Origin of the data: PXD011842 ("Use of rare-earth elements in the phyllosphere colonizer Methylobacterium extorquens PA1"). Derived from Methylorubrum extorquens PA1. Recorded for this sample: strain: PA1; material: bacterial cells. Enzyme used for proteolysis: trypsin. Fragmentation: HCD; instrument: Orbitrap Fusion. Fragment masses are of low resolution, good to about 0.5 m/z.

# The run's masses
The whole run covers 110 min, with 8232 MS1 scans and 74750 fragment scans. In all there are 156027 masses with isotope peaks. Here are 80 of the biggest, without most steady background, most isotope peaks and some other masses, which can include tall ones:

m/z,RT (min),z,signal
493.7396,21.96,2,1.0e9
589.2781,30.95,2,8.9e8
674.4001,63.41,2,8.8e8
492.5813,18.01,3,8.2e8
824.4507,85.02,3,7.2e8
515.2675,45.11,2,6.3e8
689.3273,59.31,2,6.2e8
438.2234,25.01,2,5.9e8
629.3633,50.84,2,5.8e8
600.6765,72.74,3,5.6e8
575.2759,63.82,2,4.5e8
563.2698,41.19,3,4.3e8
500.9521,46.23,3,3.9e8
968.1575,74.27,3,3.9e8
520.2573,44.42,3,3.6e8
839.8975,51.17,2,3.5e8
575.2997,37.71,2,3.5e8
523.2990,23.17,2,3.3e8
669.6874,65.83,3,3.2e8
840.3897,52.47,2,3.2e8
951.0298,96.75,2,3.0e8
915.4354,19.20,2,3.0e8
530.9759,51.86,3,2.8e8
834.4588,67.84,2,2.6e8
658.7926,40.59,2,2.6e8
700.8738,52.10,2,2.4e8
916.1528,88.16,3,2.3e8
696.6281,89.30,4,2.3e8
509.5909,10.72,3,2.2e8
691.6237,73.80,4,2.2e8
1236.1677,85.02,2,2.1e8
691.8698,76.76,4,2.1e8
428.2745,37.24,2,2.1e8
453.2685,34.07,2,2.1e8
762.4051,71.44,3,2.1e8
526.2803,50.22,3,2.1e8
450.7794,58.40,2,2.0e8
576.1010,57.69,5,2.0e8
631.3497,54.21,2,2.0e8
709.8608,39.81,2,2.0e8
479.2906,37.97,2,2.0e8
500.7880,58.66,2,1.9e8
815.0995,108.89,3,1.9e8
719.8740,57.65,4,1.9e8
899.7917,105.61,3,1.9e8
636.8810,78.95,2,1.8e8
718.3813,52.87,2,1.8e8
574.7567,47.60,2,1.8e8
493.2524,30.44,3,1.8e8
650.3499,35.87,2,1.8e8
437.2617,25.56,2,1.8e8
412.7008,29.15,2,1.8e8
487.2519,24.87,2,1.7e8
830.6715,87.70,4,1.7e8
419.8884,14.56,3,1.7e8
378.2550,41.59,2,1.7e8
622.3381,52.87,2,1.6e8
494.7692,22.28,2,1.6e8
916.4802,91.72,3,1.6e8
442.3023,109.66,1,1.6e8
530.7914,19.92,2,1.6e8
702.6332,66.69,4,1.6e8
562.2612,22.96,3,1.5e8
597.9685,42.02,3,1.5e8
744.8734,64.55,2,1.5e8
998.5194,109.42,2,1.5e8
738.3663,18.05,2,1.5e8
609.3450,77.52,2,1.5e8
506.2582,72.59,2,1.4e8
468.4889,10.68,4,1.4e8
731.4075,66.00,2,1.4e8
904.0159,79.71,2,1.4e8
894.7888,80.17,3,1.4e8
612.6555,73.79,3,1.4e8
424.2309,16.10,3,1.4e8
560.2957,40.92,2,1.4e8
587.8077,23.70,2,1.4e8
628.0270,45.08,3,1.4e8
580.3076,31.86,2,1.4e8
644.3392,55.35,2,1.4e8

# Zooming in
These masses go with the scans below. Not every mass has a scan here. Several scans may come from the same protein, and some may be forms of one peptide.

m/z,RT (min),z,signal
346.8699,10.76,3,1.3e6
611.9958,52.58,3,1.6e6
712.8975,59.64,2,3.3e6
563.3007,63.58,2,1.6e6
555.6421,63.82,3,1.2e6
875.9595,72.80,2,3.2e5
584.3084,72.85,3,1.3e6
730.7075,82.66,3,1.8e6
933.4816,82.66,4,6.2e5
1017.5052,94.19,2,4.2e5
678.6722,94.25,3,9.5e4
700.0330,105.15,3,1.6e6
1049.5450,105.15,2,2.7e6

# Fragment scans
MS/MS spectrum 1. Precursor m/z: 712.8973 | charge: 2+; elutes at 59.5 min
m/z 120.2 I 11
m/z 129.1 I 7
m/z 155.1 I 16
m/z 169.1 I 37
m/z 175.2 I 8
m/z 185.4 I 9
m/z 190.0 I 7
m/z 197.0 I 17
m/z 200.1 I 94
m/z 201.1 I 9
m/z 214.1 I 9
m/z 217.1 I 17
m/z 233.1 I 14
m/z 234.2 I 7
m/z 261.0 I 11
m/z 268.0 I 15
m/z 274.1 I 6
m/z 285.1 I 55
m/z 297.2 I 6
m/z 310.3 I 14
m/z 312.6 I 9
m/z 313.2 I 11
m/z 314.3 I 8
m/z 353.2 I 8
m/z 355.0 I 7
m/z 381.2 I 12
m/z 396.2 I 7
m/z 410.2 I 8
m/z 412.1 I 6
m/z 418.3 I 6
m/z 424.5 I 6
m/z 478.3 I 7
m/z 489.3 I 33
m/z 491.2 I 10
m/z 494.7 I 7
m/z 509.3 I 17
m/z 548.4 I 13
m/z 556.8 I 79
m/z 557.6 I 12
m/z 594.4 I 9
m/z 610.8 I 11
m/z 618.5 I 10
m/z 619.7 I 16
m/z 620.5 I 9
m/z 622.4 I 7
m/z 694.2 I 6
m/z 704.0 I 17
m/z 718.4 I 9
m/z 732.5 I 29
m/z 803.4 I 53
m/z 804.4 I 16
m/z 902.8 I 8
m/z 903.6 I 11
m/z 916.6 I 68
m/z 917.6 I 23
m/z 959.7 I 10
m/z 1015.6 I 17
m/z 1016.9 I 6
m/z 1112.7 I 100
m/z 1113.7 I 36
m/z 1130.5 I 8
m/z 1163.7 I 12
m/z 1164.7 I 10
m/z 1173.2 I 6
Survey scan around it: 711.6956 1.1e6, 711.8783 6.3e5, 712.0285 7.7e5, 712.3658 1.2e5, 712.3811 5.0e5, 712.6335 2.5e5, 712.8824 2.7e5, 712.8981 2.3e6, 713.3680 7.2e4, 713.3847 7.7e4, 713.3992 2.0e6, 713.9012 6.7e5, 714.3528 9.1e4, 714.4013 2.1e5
Peak identities:
y1	175.2
y5	489.3
y7	732.5
y8	803.4
y9	916.6
y10	1015.6
y11	1112.7
y11^2+	556.8
b2	129.1
b3	200.1
b4	313.2
b5	410.2
b6	509.3
b7	622.4
b13	1163.7
prec-18^2+	704.0
y8 isotope	804.4
y9 isotope	917.6
y11 isotope	1113.7
b13 isotope	1164.7
First choice: AGALPVLANEGGLSR [secure]

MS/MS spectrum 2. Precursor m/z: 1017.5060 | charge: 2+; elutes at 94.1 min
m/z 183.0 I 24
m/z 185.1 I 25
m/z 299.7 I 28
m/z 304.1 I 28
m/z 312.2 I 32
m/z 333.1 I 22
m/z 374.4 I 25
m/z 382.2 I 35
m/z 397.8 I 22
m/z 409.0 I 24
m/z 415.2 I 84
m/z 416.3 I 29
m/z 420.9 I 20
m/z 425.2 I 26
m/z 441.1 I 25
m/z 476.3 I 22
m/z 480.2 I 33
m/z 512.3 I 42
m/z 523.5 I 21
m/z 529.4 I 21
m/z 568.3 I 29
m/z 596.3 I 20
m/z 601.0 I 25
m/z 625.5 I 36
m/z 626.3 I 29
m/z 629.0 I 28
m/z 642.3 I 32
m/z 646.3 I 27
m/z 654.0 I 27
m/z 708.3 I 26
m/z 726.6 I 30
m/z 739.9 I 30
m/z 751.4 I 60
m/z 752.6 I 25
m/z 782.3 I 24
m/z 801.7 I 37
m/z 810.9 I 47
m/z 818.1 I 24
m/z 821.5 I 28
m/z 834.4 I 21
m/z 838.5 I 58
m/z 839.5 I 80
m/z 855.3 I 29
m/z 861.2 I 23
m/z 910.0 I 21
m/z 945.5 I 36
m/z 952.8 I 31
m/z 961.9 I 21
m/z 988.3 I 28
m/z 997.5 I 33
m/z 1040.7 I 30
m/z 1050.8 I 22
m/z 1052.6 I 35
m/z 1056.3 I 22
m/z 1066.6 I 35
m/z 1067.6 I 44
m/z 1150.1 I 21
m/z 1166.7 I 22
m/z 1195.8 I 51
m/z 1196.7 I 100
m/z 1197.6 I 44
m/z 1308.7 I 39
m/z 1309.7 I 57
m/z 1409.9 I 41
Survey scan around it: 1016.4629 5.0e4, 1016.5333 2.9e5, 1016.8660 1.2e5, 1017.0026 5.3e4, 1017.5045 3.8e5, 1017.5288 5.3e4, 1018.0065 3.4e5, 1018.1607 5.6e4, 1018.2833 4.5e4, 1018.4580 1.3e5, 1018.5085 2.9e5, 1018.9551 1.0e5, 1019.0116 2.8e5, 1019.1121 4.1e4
Peak identities:
y7	751.4
y8	838.5
y9^2+	476.3
y10	1066.6
y11	1195.8
y12	1308.7
y13	1409.9
b2	185.1
b4	415.2
b5	512.3
b6	625.5
b7	726.6
b8	839.5
b11	1196.7
y8-17 or b8-18	821.5
b4 isotope	416.3
b11 isotope	1197.6
First choice: LADDPITLEDLSGEFGVSR [secure]

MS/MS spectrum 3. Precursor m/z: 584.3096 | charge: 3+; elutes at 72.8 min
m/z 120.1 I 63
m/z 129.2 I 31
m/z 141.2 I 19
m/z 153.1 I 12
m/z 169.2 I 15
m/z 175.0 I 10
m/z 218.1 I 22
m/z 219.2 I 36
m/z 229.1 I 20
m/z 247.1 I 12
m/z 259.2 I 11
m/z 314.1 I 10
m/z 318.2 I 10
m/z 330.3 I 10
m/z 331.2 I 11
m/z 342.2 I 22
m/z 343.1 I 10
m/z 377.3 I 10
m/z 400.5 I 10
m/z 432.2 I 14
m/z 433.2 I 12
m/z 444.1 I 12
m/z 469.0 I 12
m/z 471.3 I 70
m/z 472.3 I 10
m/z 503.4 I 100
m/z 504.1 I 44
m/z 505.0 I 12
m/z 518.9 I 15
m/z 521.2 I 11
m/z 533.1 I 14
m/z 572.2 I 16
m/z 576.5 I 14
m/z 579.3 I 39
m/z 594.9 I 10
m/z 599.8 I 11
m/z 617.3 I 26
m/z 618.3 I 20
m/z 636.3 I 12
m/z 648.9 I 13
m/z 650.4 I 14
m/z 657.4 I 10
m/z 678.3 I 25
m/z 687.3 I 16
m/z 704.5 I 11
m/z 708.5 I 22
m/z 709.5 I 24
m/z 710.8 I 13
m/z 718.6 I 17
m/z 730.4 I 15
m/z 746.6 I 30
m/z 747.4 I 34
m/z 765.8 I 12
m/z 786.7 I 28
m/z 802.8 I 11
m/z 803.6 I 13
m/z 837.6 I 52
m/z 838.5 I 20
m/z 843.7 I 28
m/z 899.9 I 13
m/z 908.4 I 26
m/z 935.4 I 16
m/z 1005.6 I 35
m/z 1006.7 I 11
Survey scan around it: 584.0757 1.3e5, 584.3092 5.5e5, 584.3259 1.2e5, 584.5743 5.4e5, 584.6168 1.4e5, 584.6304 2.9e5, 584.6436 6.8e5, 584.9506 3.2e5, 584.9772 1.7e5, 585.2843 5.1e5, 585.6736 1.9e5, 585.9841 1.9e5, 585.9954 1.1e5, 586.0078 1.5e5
Peak identities:
y2	218.1
y3	331.2
y4	432.2
y5	579.3
y6	708.5
y7	837.6
y8	908.4
y9	1005.6
y9^2+	503.4
b5	617.3
b6	746.6
b12^2+	710.8
y1-18	129.2
b2-17	259.2
Imm-F	120.1
y7 isotope	838.5
y9 isotope	1006.7
First choice: KFPMLEPAEEFTLAK [secure]

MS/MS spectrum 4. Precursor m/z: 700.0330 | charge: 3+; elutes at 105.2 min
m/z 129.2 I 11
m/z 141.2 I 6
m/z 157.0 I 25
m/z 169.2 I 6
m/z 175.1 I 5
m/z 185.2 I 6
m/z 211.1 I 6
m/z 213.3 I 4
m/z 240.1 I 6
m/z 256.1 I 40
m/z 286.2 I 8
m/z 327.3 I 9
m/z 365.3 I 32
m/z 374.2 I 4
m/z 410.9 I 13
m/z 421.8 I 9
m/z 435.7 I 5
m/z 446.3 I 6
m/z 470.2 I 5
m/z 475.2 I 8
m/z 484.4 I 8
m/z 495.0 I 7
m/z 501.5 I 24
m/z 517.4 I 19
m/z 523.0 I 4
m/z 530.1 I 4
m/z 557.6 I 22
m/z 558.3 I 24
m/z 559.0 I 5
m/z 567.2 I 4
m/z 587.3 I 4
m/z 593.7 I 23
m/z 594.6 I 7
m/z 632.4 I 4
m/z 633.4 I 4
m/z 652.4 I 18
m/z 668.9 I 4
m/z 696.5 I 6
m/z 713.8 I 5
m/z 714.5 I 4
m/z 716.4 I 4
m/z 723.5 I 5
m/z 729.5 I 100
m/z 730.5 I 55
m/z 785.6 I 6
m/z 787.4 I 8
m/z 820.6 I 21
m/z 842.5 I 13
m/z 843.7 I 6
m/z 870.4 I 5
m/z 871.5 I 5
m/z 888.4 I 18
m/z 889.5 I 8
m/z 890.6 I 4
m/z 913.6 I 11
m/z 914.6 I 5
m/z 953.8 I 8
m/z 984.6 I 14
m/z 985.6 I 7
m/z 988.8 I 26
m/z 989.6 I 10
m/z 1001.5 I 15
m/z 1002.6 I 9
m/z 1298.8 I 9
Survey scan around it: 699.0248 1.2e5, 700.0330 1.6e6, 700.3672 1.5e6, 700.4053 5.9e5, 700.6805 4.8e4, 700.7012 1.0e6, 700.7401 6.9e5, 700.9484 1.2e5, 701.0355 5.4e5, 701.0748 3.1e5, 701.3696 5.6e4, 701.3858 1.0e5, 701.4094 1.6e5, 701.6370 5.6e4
Peak identities:
y1	175.1
y4	446.3
y5	517.4
y6	632.4
y7	729.5
y7^2+	365.3
y8	842.5
y8^2+	421.8
y9	913.6
y10	984.6
b2	286.2
b6	716.4
b8	888.4
b9	1001.5
b9^2+	501.5
b10^2+	557.6
b11^2+	593.7
y7 isotope	730.5
y8 isotope	843.7
b8 isotope	889.5
y9 isotope	914.6
y10 isotope	985.6
b9 isotope	1002.6
First choice: VWDEDATALLAALPDASLAR [secure]

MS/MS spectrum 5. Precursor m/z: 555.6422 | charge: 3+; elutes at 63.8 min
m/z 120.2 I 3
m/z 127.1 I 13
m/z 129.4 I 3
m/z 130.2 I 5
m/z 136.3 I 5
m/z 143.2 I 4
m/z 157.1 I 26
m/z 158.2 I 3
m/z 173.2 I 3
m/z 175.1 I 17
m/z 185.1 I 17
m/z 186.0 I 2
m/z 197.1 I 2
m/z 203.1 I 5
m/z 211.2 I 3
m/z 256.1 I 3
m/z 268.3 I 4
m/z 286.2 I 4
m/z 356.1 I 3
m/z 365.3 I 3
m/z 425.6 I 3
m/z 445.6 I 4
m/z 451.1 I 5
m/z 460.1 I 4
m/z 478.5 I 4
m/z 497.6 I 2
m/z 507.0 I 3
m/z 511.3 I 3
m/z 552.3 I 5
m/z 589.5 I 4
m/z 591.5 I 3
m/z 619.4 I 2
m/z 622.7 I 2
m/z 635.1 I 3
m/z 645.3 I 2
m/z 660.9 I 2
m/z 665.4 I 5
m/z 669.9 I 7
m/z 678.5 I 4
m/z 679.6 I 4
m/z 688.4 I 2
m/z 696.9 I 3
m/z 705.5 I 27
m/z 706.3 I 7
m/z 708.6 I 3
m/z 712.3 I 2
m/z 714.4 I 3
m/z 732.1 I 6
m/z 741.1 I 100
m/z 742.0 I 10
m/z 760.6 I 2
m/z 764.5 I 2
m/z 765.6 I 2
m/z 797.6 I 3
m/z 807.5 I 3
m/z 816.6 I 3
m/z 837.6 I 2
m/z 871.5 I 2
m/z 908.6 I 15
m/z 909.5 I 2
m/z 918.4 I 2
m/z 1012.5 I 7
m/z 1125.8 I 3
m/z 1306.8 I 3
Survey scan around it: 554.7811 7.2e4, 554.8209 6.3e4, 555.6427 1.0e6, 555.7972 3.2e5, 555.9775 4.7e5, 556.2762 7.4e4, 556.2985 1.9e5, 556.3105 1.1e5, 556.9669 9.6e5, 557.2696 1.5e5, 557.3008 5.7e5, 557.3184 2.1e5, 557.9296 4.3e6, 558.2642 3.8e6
Peak identities:
y1	175.1
y4	552.3
y5	665.4
y8	1012.5
y8^2+	507.0
y11^2+	669.9
y12^2+	705.5
y13^2+	741.1
y14^2+	797.6
b2	185.1
b3	256.1
b9	837.6
y2-18	286.2
y1-18 or a2	157.1
Imm-F	120.2
First choice: ALAAGRLPSYLTFER [secure]

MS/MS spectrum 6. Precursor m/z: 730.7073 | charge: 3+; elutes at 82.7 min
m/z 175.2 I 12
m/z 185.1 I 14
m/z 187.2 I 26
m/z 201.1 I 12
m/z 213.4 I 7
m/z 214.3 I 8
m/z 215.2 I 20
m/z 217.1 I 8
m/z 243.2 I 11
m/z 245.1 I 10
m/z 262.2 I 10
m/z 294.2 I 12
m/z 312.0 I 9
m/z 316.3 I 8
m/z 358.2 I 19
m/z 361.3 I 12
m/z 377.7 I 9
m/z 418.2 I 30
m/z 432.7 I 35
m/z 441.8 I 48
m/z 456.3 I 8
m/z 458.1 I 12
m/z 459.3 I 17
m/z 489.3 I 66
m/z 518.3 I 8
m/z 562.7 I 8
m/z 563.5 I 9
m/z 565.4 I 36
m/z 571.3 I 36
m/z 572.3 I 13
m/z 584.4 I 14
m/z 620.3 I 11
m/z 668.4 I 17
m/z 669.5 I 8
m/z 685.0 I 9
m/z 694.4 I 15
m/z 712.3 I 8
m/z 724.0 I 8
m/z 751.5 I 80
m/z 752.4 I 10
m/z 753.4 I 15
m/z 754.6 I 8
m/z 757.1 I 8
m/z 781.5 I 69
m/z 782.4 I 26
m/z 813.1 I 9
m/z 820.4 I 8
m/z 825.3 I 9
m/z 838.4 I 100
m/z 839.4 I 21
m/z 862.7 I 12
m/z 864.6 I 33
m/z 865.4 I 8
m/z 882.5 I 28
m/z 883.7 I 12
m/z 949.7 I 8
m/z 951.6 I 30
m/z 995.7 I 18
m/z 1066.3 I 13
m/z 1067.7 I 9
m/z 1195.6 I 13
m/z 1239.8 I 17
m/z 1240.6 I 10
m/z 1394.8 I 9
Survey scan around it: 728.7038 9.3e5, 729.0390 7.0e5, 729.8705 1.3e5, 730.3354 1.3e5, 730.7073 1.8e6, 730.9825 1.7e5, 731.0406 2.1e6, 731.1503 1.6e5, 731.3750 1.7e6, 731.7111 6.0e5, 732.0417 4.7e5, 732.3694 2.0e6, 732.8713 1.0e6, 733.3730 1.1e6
Relative to scan 2, this peptide measures about 156.10 Da heavier. Recurring here: scan 2's y7, y8 and y11. Moved by the same mass: that scan's b4 to 571.3 (b5 here), b5 to 668.4 (b6 here), b6 to 781.5 (b7 here), b7 to 882.5 (b8 here), b8 to 995.7 (b9 here).
Peak identities:
y1	175.2
y2	262.2
y3	361.3
y4	418.2
y5	565.4
y6	694.4
y7	751.5
y8	838.4
y9	951.6
y11	1195.6
b4	456.3
b5	571.3
b6	668.4
b7	781.5
b8	882.5
b8^2+	441.8
b9	995.7
b10^2+	562.7
b11	1239.8
b11^2+	620.3
y2-17	245.1
y8-18	820.4
b8-18	864.6
b5 isotope	572.3
b6 isotope	669.5
y7 isotope	752.4
b7 isotope	782.4
y8 isotope	839.4
b11 isotope	1240.6
First choice: RLADDPITLEDLSGEFGVSR [secure]

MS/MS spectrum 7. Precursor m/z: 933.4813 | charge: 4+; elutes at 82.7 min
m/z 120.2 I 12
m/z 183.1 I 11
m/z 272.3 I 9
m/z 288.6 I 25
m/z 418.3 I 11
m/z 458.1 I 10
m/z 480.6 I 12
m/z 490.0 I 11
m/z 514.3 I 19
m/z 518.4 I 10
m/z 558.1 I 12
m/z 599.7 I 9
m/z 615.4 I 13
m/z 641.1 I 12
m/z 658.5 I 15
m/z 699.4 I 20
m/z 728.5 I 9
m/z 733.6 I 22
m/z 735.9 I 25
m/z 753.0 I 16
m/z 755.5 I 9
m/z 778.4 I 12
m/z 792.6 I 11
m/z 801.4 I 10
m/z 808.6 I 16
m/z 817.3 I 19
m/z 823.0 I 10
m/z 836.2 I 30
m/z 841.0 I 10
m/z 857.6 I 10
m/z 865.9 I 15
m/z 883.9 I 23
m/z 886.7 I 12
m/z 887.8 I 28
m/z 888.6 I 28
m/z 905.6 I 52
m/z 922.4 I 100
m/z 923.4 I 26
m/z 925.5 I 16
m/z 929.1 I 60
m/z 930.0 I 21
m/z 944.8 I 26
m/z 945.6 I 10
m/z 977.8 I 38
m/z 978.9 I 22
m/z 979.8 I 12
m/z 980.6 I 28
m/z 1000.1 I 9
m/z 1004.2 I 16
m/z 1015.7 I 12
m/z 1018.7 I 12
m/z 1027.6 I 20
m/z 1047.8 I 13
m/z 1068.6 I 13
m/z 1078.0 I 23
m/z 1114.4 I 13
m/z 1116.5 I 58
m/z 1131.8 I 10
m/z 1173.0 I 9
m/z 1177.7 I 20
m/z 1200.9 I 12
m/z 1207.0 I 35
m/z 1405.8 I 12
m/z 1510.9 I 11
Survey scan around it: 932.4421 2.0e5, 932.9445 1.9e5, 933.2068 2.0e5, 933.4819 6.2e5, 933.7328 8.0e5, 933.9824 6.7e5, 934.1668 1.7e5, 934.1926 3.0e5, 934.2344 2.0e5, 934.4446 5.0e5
Peak identities:
y4^2+	288.6
y8	1018.7
y13^2+	735.9
y14^2+	792.6
y15^2+	836.2
y17^2+	922.4
y27^3+	1015.7
b3	272.3
b8	801.4
b14^2+	755.5
b17^2+	944.8
b2-18	183.1
y24^3+ or b16^2+	887.8
prec-18^4+	929.1
First choice: ISALDEGDLRPDQVQHIATSLGVPAQDVIDMNRR selected as M+1 [probable]

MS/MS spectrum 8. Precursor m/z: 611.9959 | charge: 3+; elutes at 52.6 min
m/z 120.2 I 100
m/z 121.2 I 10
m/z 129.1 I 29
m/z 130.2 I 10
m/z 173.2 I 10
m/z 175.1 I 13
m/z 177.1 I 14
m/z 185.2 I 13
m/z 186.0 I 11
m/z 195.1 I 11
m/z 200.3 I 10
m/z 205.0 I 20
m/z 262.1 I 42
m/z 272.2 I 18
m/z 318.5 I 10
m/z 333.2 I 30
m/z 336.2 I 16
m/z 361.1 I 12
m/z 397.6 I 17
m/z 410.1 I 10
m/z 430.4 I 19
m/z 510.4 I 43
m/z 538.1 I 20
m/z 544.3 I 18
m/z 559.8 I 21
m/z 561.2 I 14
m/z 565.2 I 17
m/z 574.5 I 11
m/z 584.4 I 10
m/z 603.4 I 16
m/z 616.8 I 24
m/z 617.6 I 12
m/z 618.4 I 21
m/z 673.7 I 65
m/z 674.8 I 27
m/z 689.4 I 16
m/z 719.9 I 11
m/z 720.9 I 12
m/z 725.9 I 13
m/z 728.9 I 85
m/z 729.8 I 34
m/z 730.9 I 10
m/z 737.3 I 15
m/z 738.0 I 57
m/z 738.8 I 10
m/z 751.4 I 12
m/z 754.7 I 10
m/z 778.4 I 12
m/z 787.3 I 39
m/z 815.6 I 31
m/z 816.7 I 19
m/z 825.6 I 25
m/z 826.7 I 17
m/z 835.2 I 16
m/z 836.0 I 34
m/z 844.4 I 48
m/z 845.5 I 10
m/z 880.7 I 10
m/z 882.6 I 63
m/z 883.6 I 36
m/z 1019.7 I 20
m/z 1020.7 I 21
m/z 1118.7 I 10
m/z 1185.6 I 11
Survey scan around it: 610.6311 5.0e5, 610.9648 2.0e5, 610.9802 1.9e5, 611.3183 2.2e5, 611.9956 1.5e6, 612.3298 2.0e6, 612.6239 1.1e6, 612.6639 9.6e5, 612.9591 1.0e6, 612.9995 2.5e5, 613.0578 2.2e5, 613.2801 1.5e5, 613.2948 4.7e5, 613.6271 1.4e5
Peak identities:
y1	175.1
y2	272.2
y4	430.4
y8	825.6
y9	882.6
y10	1019.7
y10^2+	510.4
y11	1118.7
y11^2+	559.8
y13^2+	673.7
y15^2+	787.3
y16^3+	544.3
y17^2+	844.4
b2	205.0
b3	262.1
b6-18	584.4
a2	177.1
b8 or y16^2+	815.6
Imm-F	120.2
y9 isotope	883.6
First choice: FGGVQLNVHGPGQIGTPR [secure]

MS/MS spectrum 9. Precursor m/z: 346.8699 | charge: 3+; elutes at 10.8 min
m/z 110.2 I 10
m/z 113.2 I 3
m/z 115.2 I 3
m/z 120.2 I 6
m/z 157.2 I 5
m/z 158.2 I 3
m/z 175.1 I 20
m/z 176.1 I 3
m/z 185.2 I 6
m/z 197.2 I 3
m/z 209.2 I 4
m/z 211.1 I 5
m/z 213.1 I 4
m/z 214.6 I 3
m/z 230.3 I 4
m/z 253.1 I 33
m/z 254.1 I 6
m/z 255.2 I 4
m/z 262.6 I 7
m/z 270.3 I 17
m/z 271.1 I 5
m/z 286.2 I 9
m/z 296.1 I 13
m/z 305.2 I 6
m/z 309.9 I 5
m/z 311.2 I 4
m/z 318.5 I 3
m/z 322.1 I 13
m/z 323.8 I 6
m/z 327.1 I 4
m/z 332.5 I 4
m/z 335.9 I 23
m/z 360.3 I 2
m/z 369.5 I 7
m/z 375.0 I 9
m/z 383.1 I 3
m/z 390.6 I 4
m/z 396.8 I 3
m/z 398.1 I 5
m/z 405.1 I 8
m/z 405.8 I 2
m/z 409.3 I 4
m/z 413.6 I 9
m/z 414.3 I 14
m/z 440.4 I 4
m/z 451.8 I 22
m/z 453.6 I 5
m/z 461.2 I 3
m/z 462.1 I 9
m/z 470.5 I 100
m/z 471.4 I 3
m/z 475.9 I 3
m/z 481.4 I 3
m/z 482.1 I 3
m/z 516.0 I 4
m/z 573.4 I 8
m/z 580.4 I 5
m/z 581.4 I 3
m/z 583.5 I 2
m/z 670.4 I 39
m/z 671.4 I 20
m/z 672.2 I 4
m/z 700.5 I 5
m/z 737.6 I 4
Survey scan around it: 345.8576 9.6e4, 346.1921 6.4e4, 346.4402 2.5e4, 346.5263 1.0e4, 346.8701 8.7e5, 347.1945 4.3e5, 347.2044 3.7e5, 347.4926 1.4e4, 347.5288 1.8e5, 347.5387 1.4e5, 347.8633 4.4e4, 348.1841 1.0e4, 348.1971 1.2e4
Peak identities:
y1	175.1
y2	322.1
y5	573.4
y6	670.4
y6^2+	335.9
y7^2+	413.6
y8^2+	470.5
b2	213.1
b6	580.4
b5-18^2+	253.1
Imm-H	110.2
Imm-F	120.2
y6 isotope	671.4
First choice: VLRPGGHFR [secure]

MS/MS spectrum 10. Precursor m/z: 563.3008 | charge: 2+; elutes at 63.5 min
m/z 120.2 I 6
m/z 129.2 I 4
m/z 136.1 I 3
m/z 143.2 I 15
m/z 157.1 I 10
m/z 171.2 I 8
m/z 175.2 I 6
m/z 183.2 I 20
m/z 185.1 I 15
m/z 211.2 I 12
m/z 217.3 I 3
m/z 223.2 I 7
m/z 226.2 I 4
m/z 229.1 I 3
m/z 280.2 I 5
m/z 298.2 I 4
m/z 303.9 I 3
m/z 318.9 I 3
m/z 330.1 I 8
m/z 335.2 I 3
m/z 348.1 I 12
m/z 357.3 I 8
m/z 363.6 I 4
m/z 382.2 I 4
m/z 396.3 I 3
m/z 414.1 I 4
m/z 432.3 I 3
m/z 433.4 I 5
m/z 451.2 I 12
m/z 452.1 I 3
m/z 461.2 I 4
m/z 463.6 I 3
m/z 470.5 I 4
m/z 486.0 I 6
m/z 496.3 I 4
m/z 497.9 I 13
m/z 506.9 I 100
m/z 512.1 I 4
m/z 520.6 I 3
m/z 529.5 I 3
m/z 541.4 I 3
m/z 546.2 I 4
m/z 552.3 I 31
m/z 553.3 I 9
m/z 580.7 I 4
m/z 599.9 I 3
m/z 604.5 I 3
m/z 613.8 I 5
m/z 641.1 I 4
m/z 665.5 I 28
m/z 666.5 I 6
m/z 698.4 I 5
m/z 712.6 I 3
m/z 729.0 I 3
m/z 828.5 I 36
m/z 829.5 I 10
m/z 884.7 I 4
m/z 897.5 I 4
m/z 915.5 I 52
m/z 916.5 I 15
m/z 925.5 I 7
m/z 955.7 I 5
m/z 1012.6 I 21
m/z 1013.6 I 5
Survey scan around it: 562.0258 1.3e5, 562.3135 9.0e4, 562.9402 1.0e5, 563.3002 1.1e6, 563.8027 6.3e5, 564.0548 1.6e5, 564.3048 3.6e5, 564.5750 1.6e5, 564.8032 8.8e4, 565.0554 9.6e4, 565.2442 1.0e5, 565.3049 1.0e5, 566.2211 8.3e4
Against scan 5, this peptide measures about 539.32 Da lighter. Recurring here: that scan's y1, y4, y5, y8 and y8^2+. Shifted by that mass: that scan's b9 to 298.2 (b3 here).
Peak identities:
y1	175.2
y3	451.2
y4	552.3
y5	665.5
y6	828.5
y7	915.5
y8	1012.6
y8^2+	506.9
b2	211.2
b3	298.2
b4	461.2
y1-18	157.1
y7-18	897.5
y8-18^2+	497.9
b3-18	280.2
a2	183.2
Imm-F	120.2
Imm-Y	136.1
y3 isotope	452.1
y4 isotope	553.3
y5 isotope	666.5
y6 isotope	829.5
y7 isotope	916.5
y8 isotope	1013.6
First choice: LPSYLTFER [secure]

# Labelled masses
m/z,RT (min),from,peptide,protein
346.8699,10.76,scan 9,VLRPGGHFR,trmB
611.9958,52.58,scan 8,FGGVQLNVHGPGQIGTPR,VOC family virulence protein (A0A1S1P3E5)
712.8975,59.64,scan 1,AGALPVLANEGGLSR,rpoH
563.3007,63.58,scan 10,LPSYLTFER,trmB
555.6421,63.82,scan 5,ALAAGRLPSYLTFER,trmB
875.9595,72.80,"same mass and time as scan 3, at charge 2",KFPMLEPAEEFTLAK,rpoH
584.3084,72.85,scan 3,KFPMLEPAEEFTLAK,rpoH
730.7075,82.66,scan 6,RLADDPITLEDLSGEFGVSR,rpoH
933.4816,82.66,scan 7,ISALDEGDLRPDQVQHIATSLGVPAQDVIDMNRR selected as M+1,rpoH
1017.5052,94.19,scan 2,LADDPITLEDLSGEFGVSR,rpoH
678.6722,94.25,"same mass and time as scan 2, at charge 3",LADDPITLEDLSGEFGVSR,rpoH
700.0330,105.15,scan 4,VWDEDATALLAALPDASLAR,trmB
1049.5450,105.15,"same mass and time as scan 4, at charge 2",VWDEDATALLAALPDASLAR,trmB

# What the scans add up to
- Scans 1, 2, 3, 6 and 7: 5 peptides of RNA polymerase sigma factor RpoH (rpoH, A0A1S1NZY0, Methylorubrum extorquens). These scans cover residues 2-16, 23-37, 144-177 and 243-262 of its 297 residues.
- Scans 4, 5, 9 and 10: 4 peptides of tRNA (guanine-N(7)-)-methyltransferase (trmB, A0A2N9ANV7, Methylorubrum extorquens). These scans cover residues 121-140, 171-179 and 227-241 of its 245 residues.